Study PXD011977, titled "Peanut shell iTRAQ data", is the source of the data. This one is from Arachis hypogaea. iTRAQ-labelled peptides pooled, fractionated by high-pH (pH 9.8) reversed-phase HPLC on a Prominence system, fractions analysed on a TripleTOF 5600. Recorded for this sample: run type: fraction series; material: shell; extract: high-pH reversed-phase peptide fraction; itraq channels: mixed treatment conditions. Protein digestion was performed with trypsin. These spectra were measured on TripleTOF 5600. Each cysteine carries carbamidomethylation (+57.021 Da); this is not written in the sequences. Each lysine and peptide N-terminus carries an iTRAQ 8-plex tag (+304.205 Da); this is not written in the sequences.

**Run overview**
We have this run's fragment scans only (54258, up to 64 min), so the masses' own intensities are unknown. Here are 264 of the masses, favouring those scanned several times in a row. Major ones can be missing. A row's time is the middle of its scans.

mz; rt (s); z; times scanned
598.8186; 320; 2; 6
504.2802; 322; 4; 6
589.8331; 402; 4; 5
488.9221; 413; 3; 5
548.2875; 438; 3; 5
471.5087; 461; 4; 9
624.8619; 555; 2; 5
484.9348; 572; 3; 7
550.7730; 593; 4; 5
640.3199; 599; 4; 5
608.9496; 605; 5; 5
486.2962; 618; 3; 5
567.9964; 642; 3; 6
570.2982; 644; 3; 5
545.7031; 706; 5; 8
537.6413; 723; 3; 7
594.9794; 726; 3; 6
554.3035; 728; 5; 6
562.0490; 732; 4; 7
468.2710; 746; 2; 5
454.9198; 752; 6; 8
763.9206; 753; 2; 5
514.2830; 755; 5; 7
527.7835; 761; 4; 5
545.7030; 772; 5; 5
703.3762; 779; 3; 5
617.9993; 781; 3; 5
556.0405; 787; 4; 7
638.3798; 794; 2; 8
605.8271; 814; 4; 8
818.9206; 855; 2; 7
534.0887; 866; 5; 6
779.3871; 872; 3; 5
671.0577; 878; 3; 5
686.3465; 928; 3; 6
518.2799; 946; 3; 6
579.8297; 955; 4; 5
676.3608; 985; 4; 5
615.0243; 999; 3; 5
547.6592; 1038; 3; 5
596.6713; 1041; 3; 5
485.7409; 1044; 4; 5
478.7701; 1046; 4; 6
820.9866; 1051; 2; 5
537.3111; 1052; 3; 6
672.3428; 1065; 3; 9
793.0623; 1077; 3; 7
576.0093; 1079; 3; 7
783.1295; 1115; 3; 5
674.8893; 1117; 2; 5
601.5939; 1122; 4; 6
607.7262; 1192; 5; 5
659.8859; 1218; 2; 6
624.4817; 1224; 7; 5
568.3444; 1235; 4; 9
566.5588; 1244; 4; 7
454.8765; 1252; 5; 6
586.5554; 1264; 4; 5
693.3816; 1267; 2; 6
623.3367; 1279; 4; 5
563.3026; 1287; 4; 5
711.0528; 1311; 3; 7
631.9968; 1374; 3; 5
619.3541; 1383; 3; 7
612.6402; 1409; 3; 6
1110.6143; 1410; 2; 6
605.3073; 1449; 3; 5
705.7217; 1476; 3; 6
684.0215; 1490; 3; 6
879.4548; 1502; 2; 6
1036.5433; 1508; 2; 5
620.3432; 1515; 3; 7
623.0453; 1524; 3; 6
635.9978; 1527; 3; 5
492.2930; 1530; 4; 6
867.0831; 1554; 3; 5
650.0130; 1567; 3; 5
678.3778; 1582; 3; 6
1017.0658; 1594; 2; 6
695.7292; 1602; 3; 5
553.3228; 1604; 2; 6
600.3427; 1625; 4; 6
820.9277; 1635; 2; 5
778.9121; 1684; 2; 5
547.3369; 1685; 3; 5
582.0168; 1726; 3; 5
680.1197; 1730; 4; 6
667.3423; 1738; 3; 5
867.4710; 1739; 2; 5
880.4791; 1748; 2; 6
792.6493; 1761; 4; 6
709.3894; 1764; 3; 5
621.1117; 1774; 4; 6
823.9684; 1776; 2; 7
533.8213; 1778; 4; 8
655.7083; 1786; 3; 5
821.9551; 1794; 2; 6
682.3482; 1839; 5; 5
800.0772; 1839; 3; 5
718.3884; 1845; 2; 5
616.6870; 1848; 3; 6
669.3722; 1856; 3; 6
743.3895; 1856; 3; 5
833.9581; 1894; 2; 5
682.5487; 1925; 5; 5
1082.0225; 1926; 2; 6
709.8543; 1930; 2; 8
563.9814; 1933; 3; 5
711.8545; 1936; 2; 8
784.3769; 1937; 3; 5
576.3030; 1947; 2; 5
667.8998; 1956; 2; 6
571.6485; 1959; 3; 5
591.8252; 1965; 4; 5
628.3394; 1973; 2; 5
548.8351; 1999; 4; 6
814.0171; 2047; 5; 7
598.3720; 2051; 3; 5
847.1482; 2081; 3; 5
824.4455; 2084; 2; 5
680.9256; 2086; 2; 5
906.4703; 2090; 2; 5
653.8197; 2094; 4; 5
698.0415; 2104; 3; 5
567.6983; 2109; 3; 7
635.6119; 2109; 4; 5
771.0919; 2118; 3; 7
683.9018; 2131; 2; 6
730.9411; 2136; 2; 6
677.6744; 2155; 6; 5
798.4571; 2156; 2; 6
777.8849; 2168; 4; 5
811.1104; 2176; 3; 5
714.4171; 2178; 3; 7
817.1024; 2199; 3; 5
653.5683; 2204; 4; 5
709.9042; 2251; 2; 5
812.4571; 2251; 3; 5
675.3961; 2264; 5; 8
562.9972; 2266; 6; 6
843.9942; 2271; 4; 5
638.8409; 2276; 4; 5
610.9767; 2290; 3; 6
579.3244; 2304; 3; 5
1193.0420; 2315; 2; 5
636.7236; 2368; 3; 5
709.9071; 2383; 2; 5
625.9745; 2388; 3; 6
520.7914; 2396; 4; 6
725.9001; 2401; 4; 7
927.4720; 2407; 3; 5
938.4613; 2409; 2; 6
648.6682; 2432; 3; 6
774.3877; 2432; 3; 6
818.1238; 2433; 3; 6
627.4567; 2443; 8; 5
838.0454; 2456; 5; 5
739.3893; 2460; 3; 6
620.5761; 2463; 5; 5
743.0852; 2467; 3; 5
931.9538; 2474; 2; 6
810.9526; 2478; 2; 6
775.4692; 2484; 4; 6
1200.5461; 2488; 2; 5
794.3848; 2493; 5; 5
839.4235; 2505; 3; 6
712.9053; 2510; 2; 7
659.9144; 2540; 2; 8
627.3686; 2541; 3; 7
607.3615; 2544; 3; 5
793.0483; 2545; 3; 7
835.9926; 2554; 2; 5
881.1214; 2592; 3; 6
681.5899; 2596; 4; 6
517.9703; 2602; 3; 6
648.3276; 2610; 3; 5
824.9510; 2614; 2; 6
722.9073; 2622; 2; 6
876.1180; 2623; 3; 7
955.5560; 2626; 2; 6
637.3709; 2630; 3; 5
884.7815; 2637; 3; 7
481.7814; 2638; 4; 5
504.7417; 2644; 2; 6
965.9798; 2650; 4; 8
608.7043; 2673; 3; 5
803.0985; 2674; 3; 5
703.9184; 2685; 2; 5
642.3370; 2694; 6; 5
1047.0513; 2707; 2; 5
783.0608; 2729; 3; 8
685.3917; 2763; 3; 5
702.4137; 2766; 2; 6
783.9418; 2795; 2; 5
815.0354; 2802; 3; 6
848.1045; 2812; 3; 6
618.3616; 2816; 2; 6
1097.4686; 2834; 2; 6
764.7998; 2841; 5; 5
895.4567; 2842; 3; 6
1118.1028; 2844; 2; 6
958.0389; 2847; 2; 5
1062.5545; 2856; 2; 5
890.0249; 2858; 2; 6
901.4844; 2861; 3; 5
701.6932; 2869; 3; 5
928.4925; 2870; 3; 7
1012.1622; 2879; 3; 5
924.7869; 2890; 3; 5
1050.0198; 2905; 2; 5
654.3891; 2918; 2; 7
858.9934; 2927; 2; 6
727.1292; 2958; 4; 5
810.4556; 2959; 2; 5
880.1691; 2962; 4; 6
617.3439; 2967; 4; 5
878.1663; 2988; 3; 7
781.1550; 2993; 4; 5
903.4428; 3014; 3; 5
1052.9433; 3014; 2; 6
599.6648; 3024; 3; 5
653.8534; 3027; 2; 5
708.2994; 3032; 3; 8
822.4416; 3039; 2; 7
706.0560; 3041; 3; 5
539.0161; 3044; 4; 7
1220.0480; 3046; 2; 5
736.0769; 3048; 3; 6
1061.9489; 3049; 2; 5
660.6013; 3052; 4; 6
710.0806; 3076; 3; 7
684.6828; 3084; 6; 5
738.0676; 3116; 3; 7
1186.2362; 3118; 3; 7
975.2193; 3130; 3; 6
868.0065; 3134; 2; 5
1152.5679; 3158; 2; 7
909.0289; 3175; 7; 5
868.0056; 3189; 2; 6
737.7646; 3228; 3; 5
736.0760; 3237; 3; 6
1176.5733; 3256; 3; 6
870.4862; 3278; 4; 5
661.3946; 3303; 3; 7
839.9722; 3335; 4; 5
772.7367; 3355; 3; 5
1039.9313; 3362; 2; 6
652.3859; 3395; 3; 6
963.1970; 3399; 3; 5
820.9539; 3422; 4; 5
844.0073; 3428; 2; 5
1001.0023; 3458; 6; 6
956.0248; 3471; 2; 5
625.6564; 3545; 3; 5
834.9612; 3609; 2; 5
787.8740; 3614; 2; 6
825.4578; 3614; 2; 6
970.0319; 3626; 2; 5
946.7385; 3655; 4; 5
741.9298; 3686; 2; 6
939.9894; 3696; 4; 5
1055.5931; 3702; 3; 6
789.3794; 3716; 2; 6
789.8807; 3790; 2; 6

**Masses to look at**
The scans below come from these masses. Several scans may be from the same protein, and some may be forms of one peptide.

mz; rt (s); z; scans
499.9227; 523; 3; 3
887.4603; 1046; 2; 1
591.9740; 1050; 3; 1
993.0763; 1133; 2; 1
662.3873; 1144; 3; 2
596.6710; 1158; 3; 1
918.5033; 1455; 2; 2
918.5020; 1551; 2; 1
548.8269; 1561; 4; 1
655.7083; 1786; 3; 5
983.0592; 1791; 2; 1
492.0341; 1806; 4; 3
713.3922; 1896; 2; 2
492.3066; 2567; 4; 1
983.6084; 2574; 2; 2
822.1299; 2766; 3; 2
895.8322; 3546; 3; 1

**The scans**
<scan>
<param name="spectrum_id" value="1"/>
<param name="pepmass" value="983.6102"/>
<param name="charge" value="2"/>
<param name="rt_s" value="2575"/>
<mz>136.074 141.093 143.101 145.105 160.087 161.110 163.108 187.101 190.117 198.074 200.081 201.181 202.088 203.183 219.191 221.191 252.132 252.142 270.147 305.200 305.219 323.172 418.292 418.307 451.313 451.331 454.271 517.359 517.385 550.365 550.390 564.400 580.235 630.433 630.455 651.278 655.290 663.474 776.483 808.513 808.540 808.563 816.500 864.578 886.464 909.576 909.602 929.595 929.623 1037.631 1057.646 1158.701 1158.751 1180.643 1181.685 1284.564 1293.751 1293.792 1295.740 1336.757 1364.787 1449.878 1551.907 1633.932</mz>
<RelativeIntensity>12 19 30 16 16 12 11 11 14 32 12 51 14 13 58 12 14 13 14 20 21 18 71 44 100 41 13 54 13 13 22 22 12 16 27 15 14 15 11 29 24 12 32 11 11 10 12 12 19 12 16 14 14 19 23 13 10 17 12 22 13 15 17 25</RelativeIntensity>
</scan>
Assigned peaks:
* 451.31 = y1
* 564.40 = y2
* 808.51 = y4
* 909.58 = y5
* 1037.63 = y6
* 1336.76 = y9
* 1449.88 = y10
* 418.29 = b1
* 517.36 = b2
* 630.46 = b3
* 816.50 = b5
* 929.60 = b6
* 1057.65 = b7
* 1158.70 = b8
Top candidate: IVLGELQTPFIK
Probability correct: 99%
Other possibilities: none in contention

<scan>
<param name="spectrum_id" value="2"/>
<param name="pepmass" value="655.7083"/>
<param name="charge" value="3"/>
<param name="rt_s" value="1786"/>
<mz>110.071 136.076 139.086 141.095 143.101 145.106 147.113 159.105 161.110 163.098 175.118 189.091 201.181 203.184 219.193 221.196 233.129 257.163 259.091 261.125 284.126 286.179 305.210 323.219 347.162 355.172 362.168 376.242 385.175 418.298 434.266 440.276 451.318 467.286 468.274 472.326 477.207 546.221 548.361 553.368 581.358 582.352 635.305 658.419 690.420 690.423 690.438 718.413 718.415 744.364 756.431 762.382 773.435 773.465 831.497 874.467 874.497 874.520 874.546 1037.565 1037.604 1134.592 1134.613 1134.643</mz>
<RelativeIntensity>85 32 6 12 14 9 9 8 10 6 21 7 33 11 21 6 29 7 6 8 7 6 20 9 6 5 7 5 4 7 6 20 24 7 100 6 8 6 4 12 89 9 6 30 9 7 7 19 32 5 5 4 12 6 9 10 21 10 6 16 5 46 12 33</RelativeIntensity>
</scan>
Assigned peaks:
* 175.12 = y1
* 472.33 = y4
* 658.42 = y6
* 874.50 = y8
* 1037.57 = y9
* 1134.61 = y10
* 468.27 = b1
* 581.36 = b2
* 718.42 = b3
* 831.50 = b4
* 257.16 = y2-17
* 756.43 = y7-17
* 440.28 = a1
* 553.37 = a2
* 690.42 = a3
* 362.17 = PYT internal
* 110.07 = imm(H)
* 136.08 = imm(Y)
* 305.21 = tag ion
Top candidate: YLHIPYTDSVVVVR
Probability correct: 99%
Other possibilities: none in contention

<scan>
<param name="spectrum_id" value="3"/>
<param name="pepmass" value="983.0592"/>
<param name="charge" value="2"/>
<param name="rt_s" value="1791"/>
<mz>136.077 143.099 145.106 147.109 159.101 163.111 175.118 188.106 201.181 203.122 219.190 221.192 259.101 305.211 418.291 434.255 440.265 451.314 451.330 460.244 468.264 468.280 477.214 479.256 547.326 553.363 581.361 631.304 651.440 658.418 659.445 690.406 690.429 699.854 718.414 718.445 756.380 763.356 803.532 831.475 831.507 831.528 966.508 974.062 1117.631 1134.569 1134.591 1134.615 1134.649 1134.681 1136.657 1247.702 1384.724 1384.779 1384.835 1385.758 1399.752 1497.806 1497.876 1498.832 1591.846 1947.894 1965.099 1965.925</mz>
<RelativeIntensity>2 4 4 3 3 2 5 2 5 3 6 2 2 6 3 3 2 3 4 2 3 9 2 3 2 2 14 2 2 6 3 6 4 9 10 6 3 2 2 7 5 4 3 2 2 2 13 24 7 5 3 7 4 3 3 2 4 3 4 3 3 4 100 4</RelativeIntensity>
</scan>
The same neutral mass as scan 2, in a different charge state and at about the same time. Shared peaks include scan 2's b1, b2, b3, b4, y1, y6 and y10.
Assigned peaks:
* 175.12 = y1
* 658.42 = y6
* 1134.62 = y10
* 1247.70 = y11
* 1384.78 = y12
* 468.28 = b1
* 581.36 = b2
* 718.41 = b3
* 831.51 = b4
* 553.36 = a2
* 690.43 = a3
* 974.06 = precursor-18^2
* 136.08 = imm(Y)
* 305.21 = tag ion
Top candidate: YLHIPYTDSVVVVR
Probability correct: 90%
Other possibilities: none in contention

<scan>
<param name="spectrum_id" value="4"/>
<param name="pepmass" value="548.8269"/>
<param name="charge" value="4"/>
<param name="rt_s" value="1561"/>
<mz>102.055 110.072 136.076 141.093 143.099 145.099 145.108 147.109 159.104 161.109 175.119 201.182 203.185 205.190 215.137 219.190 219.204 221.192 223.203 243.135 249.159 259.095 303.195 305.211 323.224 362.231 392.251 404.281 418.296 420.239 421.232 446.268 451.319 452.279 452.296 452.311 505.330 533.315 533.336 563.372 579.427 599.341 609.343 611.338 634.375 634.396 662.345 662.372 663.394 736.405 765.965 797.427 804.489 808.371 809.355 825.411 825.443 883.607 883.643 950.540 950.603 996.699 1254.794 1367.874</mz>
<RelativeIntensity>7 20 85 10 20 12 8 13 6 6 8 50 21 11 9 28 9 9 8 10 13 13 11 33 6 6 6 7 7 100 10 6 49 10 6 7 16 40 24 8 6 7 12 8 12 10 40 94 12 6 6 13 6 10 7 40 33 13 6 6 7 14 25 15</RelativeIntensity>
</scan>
Assigned peaks:
* 451.32 = y1
* 883.61 = y2
* 996.70 = y3
* 563.37 = y4^2
* 1254.79 = y5
* 1367.87 = y6
* 765.97 = y7^2
* 420.24 = b1
* 533.32 = b2
* 662.37 = b3
* 825.44 = b4
* 392.25 = a1
* 505.33 = a2
* 634.38 = a3
* 215.14 = LE-28 internal
* 243.14 = LE internal
* 259.10 = EE internal
* 102.06 = imm(E)
* 136.08 = imm(Y)
* 305.21 = tag ion
Top candidate: DLEYIEELKK
Probability correct: 99%
Other possibilities: none in contention

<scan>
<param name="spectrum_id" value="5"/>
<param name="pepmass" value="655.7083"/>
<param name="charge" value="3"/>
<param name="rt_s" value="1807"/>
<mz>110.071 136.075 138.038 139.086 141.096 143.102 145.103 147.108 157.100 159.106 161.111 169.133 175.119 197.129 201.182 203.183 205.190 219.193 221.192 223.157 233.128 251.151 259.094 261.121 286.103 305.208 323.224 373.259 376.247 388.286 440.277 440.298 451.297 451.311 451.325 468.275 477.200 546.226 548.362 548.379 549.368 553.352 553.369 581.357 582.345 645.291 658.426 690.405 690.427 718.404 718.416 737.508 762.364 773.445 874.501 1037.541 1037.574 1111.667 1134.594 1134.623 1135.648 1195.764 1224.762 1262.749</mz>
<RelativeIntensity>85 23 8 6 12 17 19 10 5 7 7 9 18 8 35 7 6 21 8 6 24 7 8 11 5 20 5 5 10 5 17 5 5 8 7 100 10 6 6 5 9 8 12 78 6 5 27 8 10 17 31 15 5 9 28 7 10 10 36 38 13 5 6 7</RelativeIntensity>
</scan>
Same precursor as scan 2 and at about the same time. Shared peaks include that scan's b1, b2, b3, y1, y6, y8, y9 and y10.
Assigned peaks:
* 175.12 = y1
* 373.26 = y3
* 658.43 = y6
* 773.45 = y7
* 874.50 = y8
* 1037.57 = y9
* 1134.62 = y10
* 468.28 = b1
* 581.36 = b2
* 718.42 = b3
* 440.28 = a1
* 553.37 = a2
* 690.43 = a3
* 223.16 = LH-28 internal
* 233.13 = PY-28 internal
* 251.15 = LH internal
* 261.12 = PY internal
* 477.20 = PYTD internal
* 110.07 = imm(H)
* 136.08 = imm(Y)
Top candidate: YLHIPYTDSVVVVR
Probability correct: 99%
Other possibilities: none in contention

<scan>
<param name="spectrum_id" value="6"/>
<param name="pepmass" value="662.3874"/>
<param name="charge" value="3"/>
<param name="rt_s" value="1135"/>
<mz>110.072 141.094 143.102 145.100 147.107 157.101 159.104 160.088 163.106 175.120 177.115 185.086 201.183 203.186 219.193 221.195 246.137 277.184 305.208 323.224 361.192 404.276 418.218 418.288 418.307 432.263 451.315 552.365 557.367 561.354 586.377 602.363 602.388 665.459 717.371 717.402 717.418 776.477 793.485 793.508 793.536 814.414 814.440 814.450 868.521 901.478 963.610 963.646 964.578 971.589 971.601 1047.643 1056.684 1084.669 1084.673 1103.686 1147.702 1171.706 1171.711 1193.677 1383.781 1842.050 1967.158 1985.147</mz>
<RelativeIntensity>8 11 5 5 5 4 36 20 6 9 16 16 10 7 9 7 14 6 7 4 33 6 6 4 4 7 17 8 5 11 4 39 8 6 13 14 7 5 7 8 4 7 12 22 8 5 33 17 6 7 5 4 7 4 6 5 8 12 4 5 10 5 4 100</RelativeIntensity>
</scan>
Assigned peaks:
* 175.12 = y1
* 432.26 = y4
* 602.36 = y6
* 717.40 = y7
* 814.44 = y8
* 901.48 = y9
* 971.59 = b7
* 1084.67 = b8
* 1171.71 = b9
* 1383.78 = b11
* 557.37 = b2-17
* 1056.68 = a8
* 1985.15 = precursor
Top candidate: IRPVGSGLSPN[+0.9840]GIGLSR
Probability correct: 85%
Other possibilities: none in contention

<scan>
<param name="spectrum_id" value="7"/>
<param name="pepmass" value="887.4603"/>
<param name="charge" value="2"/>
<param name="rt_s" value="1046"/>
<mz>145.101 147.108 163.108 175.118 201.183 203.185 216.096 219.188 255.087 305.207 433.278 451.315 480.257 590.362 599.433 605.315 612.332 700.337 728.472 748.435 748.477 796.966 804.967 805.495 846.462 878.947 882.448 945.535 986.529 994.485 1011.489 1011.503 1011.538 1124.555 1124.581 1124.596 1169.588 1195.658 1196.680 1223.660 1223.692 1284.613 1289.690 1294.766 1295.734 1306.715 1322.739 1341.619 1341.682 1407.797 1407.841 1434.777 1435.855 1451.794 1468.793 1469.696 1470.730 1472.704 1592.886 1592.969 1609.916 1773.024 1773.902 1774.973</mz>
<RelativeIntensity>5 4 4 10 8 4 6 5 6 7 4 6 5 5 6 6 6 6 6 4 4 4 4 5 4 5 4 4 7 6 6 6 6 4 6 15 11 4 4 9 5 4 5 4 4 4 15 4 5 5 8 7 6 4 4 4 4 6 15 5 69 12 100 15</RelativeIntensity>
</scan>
Assigned peaks:
* 175.12 = y1
* 700.34 = y5
* 1169.59 = y10
* 1284.61 = y11
* 1341.62 = y12
* 605.32 = b3
* 846.46 = b6
* 945.54 = b7
* 878.95 = precursor-17^2
* 1773.90 = precursor
Top candidate: QGN[+0.9840]AGIVEYAYQR
Probability correct: 75%
Other possibilities: none in contention

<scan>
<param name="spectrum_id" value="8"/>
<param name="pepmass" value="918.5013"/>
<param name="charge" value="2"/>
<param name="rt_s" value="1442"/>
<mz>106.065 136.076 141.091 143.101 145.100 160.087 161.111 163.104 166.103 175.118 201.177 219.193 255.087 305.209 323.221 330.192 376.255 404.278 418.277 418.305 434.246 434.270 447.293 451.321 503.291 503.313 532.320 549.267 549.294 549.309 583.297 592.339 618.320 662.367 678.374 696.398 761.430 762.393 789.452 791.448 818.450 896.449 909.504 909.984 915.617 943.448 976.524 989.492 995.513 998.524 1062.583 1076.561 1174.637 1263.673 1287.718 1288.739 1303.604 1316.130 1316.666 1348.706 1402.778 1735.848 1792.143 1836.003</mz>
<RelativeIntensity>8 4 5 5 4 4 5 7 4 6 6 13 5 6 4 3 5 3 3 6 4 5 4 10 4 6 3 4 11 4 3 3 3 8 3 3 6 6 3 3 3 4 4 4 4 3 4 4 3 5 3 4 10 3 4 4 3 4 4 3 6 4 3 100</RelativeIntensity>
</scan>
Assigned peaks:
* 175.12 = y1
* 503.29 = y4
* 618.32 = y5
* 818.45 = y7
* 976.52 = y9
* 1174.64 = y11
* 1287.72 = y12
* 1402.78 = y13
* 662.37 = b3
* 761.43 = b4
* 909.50 = precursor-18^2
* 909.98 = precursor-17^2
* 1836.00 = precursor
* 305.21 = tag ion
Top candidate: EDIVVSASLDQTVR
Probability correct: 50%
Other possibilities: EDLVVSASLDQTVR, probability 50%
The sequence fits with Ile and with Leu.

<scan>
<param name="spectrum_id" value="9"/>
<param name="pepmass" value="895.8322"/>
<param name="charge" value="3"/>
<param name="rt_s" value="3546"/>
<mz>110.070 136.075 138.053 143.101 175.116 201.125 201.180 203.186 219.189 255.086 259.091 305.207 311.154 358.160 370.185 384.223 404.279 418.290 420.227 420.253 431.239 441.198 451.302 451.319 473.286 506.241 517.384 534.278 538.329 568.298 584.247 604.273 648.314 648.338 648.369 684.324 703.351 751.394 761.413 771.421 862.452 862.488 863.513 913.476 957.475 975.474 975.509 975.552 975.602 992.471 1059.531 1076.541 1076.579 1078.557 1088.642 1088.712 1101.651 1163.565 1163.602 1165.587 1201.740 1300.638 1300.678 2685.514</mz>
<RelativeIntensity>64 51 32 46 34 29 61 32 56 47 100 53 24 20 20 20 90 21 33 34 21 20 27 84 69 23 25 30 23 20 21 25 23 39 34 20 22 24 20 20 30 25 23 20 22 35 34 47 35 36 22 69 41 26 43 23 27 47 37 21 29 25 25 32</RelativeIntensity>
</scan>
Assigned peaks:
* 175.12 = y1
* 473.29 = y4
* 1076.54 = y9
* 1163.57 = y10
* 1300.64 = y11
* 404.28 = b1
* 862.49 = b5
* 975.55 = b6
* 1088.64 = b7
* 1201.74 = b8
* 1059.53 = y9-17
* 358.16 = IED internal
* 110.07 = imm(H)
* 136.08 = imm(Y)
Top candidate: VIEDTILLALHSPEVYDNIAR
Probability correct: 99%
Other possibilities: none in contention

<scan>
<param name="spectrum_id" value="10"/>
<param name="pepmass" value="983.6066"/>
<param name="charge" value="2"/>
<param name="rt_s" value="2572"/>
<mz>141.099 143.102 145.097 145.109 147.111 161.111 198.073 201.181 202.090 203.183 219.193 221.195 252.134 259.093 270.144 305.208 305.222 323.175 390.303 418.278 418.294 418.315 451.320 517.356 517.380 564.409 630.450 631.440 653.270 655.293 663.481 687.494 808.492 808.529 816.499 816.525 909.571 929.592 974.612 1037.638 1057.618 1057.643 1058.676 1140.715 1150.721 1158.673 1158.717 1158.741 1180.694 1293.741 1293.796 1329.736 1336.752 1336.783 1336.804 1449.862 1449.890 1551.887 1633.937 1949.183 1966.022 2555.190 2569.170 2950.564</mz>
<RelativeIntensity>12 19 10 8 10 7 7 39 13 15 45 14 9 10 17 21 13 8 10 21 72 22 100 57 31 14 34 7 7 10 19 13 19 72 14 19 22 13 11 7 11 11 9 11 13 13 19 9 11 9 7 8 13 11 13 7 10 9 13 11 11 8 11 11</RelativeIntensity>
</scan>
The same precursor as scan 1 and at about the same time. Shared peaks include that scan's b8, y1, y2, y4, y5, y6, y9 and y10.
Assigned peaks:
* 451.32 = y1
* 564.41 = y2
* 808.53 = y4
* 909.57 = y5
* 1037.64 = y6
* 1150.72 = y7
* 1336.78 = y9
* 1449.86 = y10
* 418.29 = b1
* 517.36 = b2
* 630.45 = b3
* 816.53 = b5
* 929.59 = b6
* 1057.64 = b7
* 1158.72 = b8
* 1140.72 = b8-18
* 390.30 = a1
* 974.61 = precursor-18^2
Top candidate: IVLGELQTPFIK
Probability correct: 99%
Other possibilities: none in contention

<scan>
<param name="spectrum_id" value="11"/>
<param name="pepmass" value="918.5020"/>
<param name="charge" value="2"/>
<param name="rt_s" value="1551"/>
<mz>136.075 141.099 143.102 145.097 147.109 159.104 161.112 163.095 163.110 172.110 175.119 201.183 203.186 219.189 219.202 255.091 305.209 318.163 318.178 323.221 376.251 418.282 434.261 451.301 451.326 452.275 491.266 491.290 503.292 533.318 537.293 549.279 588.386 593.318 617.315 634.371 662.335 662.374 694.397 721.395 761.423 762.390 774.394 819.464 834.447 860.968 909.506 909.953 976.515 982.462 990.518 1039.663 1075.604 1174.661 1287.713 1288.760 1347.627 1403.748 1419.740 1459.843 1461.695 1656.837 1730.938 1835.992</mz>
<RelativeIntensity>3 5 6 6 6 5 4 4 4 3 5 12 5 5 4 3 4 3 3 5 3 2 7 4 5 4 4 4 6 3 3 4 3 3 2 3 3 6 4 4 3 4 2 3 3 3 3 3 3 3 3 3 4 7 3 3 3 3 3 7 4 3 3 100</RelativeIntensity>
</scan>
Assigned peaks:
* 175.12 = y1
* 503.29 = y4
* 976.52 = y9
* 1174.66 = y11
* 1287.71 = y12
* 434.26 = b1
* 549.28 = b2
* 662.37 = b3
* 761.42 = b4
* 634.37 = a3
* 909.51 = precursor-18^2
* 1835.99 = precursor
Top candidate: EDIVVSASLDQTVR
Probability correct: 45%
Other possibilities: EDLVVSASLDQTVR, probability 45%
The sequence fits with Ile and with Leu.

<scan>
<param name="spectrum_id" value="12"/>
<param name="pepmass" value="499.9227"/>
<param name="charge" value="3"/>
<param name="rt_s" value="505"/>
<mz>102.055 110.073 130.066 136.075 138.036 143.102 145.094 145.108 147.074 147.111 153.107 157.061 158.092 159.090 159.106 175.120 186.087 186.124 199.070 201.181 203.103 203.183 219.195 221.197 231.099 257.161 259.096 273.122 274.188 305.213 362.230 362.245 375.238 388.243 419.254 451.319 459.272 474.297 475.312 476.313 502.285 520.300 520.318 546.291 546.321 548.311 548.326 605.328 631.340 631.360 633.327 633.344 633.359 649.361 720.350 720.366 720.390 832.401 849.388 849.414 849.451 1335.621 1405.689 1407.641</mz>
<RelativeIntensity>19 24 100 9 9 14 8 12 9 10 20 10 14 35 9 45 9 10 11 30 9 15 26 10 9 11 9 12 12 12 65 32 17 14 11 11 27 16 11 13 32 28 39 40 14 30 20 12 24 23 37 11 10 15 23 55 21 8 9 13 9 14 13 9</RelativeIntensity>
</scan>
Assigned peaks:
* 175.12 = y1
* 274.19 = y2
* 459.27 = y4
* 546.29 = y5
* 633.33 = y6
* 720.37 = y7
* 849.41 = y8
* 362.23 = b1
* 548.31 = b2
* 649.36 = b3
* 158.09 = y1-17
* 257.16 = y2-17
* 631.36 = b3-18
* 520.32 = a2
* 102.06 = imm(E)
* 159.09 = imm(W)
* 305.21 = tag ion
Top candidate: GWTESSSANVR
Probability correct: 99%
Other possibilities: none in contention

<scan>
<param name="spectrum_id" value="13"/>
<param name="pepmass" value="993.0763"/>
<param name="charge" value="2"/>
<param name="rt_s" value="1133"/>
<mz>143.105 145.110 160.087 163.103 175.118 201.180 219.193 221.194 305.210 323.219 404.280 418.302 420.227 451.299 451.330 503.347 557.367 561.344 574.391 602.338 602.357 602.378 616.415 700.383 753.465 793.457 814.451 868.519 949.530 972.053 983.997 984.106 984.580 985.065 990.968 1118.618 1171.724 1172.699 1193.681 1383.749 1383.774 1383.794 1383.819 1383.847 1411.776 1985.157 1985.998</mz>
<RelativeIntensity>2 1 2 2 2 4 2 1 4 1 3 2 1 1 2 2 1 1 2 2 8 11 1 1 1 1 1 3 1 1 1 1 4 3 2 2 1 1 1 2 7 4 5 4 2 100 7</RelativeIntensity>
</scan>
The same neutral mass as scan 6, in a different charge state and at about the same time. Shared peaks include that scan's b9, b11, y1, y6 and y8.
Assigned peaks:
* 175.12 = y1
* 602.36 = y6
* 814.45 = y8
* 1411.78 = y15
* 418.30 = b1
* 574.39 = b2
* 1171.72 = b9
* 1383.79 = b11
* 557.37 = b2-17
* 984.58 = precursor-17^2
* 1985.16 = precursor
Top candidate: IRPVGSGLSPN[+0.9840]GIGLSR
Probability correct: 65%
Other possibilities: none in contention

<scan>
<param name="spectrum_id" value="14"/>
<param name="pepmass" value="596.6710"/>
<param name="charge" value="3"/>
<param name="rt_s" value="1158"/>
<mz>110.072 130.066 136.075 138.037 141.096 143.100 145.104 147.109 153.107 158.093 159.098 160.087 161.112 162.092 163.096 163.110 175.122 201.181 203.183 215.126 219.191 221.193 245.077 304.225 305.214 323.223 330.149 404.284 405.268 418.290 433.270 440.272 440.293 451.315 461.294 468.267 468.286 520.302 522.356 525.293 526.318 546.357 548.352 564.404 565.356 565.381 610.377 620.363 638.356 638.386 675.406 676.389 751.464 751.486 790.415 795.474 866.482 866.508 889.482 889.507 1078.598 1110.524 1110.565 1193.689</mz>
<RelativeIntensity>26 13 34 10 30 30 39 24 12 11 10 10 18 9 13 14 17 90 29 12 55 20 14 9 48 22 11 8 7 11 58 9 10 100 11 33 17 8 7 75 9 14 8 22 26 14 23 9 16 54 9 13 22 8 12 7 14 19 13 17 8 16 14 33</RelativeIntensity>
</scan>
Assigned peaks:
* 451.32 = y1
* 564.40 = y2
* 1078.60 = y7
* 433.27 = b1
* 546.36 = b2
* 1110.52 = b7
* 136.08 = imm(Y)
* 305.21 = tag ion
Top candidate: QLYNDGDILK isolated at M+1
Probability correct: 75%
Other possibilities: QLYN[+0.9840]DGDILK, probability 20%
The 1 Da shift has two readings: isotope or deamidation.

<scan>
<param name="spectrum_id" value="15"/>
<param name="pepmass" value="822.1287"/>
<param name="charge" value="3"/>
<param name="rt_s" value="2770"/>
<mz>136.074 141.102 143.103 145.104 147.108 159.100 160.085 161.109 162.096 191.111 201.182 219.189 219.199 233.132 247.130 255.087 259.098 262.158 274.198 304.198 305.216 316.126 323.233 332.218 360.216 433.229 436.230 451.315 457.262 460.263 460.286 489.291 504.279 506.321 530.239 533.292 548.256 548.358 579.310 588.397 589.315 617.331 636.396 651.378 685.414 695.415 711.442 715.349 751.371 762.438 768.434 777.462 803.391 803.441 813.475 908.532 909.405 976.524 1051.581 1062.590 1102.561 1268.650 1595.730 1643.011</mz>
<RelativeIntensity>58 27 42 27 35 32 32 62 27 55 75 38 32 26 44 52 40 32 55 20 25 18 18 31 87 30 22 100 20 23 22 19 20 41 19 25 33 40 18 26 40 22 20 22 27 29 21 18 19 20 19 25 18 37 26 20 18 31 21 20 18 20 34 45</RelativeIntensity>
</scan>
Assigned peaks:
* 451.32 = y1
* 685.41 = y3
* 813.48 = y4
* 976.52 = y5
* 1062.59 = b7
* 579.31 = b2-17
* 136.07 = imm(Y)
Top candidate: YQIGPAQIEALYQYAK
Probability correct: 90%
Other possibilities: none in contention

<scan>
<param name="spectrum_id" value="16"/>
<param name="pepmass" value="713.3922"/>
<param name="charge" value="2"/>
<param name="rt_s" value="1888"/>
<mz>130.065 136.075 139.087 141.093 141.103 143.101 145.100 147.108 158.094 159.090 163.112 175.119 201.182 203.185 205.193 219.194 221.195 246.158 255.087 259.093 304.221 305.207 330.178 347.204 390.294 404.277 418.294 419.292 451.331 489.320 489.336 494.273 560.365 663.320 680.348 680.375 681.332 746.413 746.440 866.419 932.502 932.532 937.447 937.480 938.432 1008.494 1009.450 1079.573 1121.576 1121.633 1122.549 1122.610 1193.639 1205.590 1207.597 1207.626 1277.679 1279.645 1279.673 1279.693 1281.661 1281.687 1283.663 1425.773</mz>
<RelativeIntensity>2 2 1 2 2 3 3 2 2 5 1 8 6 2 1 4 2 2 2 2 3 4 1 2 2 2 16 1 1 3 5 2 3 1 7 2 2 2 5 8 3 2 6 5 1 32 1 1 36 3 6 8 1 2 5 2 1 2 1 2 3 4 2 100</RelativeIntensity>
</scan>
Assigned peaks:
* 175.12 = y1
* 246.16 = y2
* 347.20 = y3
* 494.27 = y4
* 680.35 = y5
* 866.42 = y7
* 937.45 = y8
* 1008.49 = y9
* 418.29 = b1
* 489.34 = b2
* 560.37 = b3
* 746.44 = b5
* 932.50 = b6
* 1079.57 = b7
* 158.09 = y1-17
* 330.18 = y3-17
* 663.32 = y5-17
* 390.29 = a1
* 1425.77 = precursor
* 159.09 = imm(W)
Top candidate: LAAGEWFTAR
Probability correct: 99%
Other possibilities: none in contention

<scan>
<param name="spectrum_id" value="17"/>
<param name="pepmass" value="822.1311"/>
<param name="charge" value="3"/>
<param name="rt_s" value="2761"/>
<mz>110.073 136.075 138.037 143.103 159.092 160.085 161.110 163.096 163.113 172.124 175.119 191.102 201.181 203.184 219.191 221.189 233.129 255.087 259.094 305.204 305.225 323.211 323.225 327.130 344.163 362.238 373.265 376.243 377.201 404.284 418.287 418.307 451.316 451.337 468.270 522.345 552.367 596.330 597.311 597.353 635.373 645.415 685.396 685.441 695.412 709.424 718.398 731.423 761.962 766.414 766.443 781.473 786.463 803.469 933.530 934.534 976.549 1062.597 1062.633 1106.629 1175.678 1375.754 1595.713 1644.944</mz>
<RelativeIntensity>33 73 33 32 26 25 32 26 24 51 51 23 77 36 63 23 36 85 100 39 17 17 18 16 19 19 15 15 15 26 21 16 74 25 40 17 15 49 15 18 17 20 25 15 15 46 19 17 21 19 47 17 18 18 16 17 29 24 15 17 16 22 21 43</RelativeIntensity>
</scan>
Assigned peaks:
* 451.32 = y1
* 522.35 = y2
* 976.55 = y5
* 468.27 = b1
* 596.33 = b2
* 709.42 = b3
* 766.44 = b4
* 934.53 = b6
* 1062.60 = b7
* 1175.68 = b8
* 1375.75 = b10
* 136.08 = imm(Y)
Top candidate: YQIGPAQIEALYQYAK
Probability correct: 99%
Other possibilities: none in contention

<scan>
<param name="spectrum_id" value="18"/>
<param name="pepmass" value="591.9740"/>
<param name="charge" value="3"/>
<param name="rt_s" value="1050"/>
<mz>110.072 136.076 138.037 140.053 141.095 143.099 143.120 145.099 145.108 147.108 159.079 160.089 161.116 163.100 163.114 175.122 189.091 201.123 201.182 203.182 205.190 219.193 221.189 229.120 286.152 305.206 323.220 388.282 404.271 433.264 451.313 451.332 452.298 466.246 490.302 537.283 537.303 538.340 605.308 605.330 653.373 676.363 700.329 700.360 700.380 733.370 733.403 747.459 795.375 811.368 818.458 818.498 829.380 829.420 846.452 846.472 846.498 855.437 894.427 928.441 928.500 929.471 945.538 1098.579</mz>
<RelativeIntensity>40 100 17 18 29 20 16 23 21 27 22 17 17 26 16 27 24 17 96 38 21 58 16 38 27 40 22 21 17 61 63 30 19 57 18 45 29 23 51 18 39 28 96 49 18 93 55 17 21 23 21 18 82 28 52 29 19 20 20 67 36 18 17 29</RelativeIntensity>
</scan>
Assigned peaks:
* 175.12 = y1
* 466.25 = y3
* 537.28 = y4
* 700.33 = y5
* 829.38 = y6
* 928.44 = y7
* 1098.58 = y9
* 433.26 = b1
* 490.30 = b2
* 605.33 = b3
* 676.36 = b4
* 733.37 = b5
* 846.47 = b6
* 945.54 = b7
* 286.15 = y2-17
* 811.37 = y6-18
* 829.42 = b6-17
* 928.50 = b7-17
* 201.12 = VE-28 internal
* 229.12 = VE internal
* 136.08 = imm(Y)
Top candidate: QGN[+0.9840]AGIVEYAYQR
Probability correct: 95%
Other possibilities: none in contention

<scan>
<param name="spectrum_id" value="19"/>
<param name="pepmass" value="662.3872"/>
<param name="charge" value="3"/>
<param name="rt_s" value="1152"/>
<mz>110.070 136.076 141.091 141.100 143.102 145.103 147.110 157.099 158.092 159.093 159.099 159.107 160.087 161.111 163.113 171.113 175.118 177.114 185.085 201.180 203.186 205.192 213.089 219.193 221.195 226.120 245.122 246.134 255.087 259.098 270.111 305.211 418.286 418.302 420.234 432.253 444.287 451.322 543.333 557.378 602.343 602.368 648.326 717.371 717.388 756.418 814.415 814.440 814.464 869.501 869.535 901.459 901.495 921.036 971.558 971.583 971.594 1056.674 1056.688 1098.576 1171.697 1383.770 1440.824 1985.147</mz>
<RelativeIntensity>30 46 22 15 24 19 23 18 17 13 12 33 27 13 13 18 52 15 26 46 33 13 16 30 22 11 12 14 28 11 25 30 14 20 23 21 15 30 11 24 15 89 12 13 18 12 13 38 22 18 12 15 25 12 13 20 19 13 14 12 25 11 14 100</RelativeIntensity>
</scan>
The same precursor as scan 6 and at about the same time. The peaks in common include that scan's b9, b11, y1, y4, y6, y7, y8 and y9.
Assigned peaks:
* 175.12 = y1
* 432.25 = y4
* 602.37 = y6
* 717.39 = y7
* 814.44 = y8
* 901.46 = y9
* 418.30 = b1
* 971.59 = b7
* 1171.70 = b9
* 1383.77 = b11
* 1440.82 = b12
* 158.09 = y1-17
* 245.12 = y2-17
* 557.38 = b2-17
* 1985.15 = precursor
* 305.21 = tag ion
Top candidate: IRPVGSGLSPN[+0.9840]GIGLSR
Probability correct: 99%
Other possibilities: none in contention

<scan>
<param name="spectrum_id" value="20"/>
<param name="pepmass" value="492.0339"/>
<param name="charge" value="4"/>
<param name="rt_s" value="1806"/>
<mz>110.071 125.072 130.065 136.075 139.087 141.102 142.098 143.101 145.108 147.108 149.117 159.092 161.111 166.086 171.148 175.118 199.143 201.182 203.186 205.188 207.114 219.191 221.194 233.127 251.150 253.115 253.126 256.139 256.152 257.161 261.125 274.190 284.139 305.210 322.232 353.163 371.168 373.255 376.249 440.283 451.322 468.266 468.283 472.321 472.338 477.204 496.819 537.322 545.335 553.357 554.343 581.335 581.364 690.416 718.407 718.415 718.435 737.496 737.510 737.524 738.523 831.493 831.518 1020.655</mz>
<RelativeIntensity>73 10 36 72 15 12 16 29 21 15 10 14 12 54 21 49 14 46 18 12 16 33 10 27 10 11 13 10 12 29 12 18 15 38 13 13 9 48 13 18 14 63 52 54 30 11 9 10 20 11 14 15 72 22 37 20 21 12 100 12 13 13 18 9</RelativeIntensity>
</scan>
The same neutral mass as scan 3, at another charge and at about the same time. Recurring here: scan 3's b1, b2, b3, b4 and y1.
Assigned peaks:
* 175.12 = y1
* 274.19 = y2
* 373.26 = y3
* 472.32 = y4
* 468.28 = b1
* 581.36 = b2
* 718.42 = b3
* 831.49 = b4
* 257.16 = y2-17
* 440.28 = a1
* 553.36 = a2
* 690.42 = a3
* 110.07 = imm(H)
* 136.08 = imm(Y)
* 305.21 = tag ion
Top candidate: YLHIPYTDSVVVVR
Probability correct: 99%
Other possibilities: none in contention

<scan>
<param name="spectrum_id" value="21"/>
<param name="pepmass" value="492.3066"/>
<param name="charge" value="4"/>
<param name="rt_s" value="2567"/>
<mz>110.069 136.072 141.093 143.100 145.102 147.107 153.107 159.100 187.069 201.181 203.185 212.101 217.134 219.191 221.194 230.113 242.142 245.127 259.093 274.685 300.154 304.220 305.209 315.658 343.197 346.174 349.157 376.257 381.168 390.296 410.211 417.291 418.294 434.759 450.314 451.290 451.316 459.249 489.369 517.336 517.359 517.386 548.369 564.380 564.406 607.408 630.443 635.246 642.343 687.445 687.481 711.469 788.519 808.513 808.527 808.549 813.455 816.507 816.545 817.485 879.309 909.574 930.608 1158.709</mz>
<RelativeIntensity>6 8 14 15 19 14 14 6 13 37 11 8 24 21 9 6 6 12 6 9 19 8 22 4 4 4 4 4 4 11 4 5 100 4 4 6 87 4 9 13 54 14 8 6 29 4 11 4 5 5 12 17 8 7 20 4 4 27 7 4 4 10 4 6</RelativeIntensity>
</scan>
The same neutral mass as scan 10, in a different charge state and at about the same time. Shared peaks include scan 10's b2, b3, b5, b8, y1, y2, y4 and y5.
Assigned peaks:
* 451.32 = y1
* 564.41 = y2
* 711.47 = y3
* 808.53 = y4
* 909.57 = y5
* 418.29 = b1
* 517.36 = b2
* 630.44 = b3
* 687.48 = b4
* 816.51 = b5
* 1158.71 = b8
* 390.30 = a1
* 489.37 = a2
* 788.52 = a5
* 187.07 = GE internal
* 212.10 = QT-18 internal
* 217.13 = PF-28 internal
* 230.11 = QT internal
* 245.13 = PF internal
* 300.15 = LGE internal
* 343.20 = LQT internal
* 346.17 = TPF internal
Top candidate: IVLGELQTPFIK
Probability correct: 99%
Other possibilities: none in contention

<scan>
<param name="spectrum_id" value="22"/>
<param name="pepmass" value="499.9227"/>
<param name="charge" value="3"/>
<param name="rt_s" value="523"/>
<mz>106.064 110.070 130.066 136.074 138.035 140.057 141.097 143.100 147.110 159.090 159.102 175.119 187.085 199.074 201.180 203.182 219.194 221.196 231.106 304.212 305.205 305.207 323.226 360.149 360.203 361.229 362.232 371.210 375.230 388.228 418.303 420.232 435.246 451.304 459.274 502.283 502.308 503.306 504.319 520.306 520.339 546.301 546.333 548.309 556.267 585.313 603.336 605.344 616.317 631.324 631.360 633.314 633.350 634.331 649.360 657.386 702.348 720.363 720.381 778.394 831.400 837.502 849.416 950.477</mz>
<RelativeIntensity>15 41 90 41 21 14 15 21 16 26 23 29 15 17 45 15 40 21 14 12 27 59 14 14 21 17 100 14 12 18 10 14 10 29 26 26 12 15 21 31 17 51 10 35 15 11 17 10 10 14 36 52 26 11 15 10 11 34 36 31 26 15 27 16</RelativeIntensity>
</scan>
The same precursor as scan 12 and at about the same time. Recurring here: that scan's b1, b2, b3, y1, y4, y5, y7 and y8.
Assigned peaks:
* 175.12 = y1
* 388.23 = y3
* 459.27 = y4
* 546.30 = y5
* 720.36 = y7
* 849.42 = y8
* 362.23 = b1
* 548.31 = b2
* 649.36 = b3
* 778.39 = b4
* 371.21 = y3-17
* 616.32 = y6-17
* 702.35 = y7-18
* 831.40 = y8-18
* 631.36 = b3-18
* 360.15 = SSAN internal
* 159.09 = imm(W)
Top candidate: GWTESSSANVR
Probability correct: 99%
Other possibilities: none in contention

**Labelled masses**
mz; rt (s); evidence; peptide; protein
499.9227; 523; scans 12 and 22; GWTESSSANVR; Coatomer subunit alpha (A0A445BGN3)
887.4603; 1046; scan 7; QGN[+0.9840]AGIVEYAYQR (uncertain); Coatomer subunit alpha (A0A445BGN3), if the peptide is right
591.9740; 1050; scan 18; QGN[+0.9840]AGIVEYAYQR; Coatomer subunit alpha (A0A445BGN3)
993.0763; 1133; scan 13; IRPVGSGLSPN[+0.9840]GIGLSR (uncertain); FAD-binding PCMH-type domain-containing protein (A0A445EDF0), if the peptide is right
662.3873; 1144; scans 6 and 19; IRPVGSGLSPN[+0.9840]GIGLSR; FAD-binding PCMH-type domain-containing protein (A0A445EDF0)
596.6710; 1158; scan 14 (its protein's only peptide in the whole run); QLYNDGDILK isolated at M+1 (uncertain); Eukaryotic translation initiation factor 3 subunit E (A0A445E0S1) (rests on one peptide)
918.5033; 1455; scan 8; EDIVVSASLDQTVR (I or L uncertain); Coatomer subunit alpha (A0A445BGN3)
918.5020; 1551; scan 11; EDIVVSASLDQTVR (I or L uncertain); Coatomer subunit alpha (A0A445BGN3)
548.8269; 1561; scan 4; DLEYIEELKK; FAD-binding PCMH-type domain-containing protein (A0A445EDF0)
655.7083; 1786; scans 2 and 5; YLHIPYTDSVVVVR; FAD-binding PCMH-type domain-containing protein (A0A445EDF0)
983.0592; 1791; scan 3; YLHIPYTDSVVVVR; FAD-binding PCMH-type domain-containing protein (A0A445EDF0)
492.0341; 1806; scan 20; YLHIPYTDSVVVVR; FAD-binding PCMH-type domain-containing protein (A0A445EDF0)
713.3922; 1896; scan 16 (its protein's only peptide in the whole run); LAAGEWFTAR; Phosphatase PP2A regulatory subunit A/Splicing factor 3B subunit 1-like HEAT repeat domain-containing protein (A0A445D298) (rests on one peptide)
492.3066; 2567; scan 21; IVLGELQTPFIK; Coatomer subunit alpha (A0A445BGN3)
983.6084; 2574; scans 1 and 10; IVLGELQTPFIK; Coatomer subunit alpha (A0A445BGN3)
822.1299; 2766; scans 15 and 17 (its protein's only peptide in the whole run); YQIGPAQIEALYQYAK; Eukaryotic translation initiation factor 3 subunit E (A0A445E0S1) (rests on one peptide)
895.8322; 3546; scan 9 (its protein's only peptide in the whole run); VIEDTILLALHSPEVYDNIAR; AAA+ ATPase domain-containing protein (A0A445DJM0) (rests on one peptide)

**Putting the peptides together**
- Scans 1, 8, 10, 11, 12, 18, 21 and 22: 4 peptides of Coatomer subunit alpha (Ahy_A09g042704, A0A445BGN3). These scans cover residues 147-160, 482-493, 685-697 and 980-990 of its 1217 residues. Scan 7 may belong here too.
- Scans 2, 3, 4, 5, 6, 19 and 20: 3 peptides of FAD-binding PCMH-type domain-containing protein (Ahy_A02g007784, A0A445EDF0). These scans cover residues 141-157, 312-325 and 454-463 of its 862 residues. Scan 13 may belong here too.
- Scans 14, 15 and 17: 2 peptides of Eukaryotic translation initiation factor 3 subunit E (Ahy_A03g015513, A0A445E0S1). These scans cover residues 30-39 and 120-135 of its 437 residues.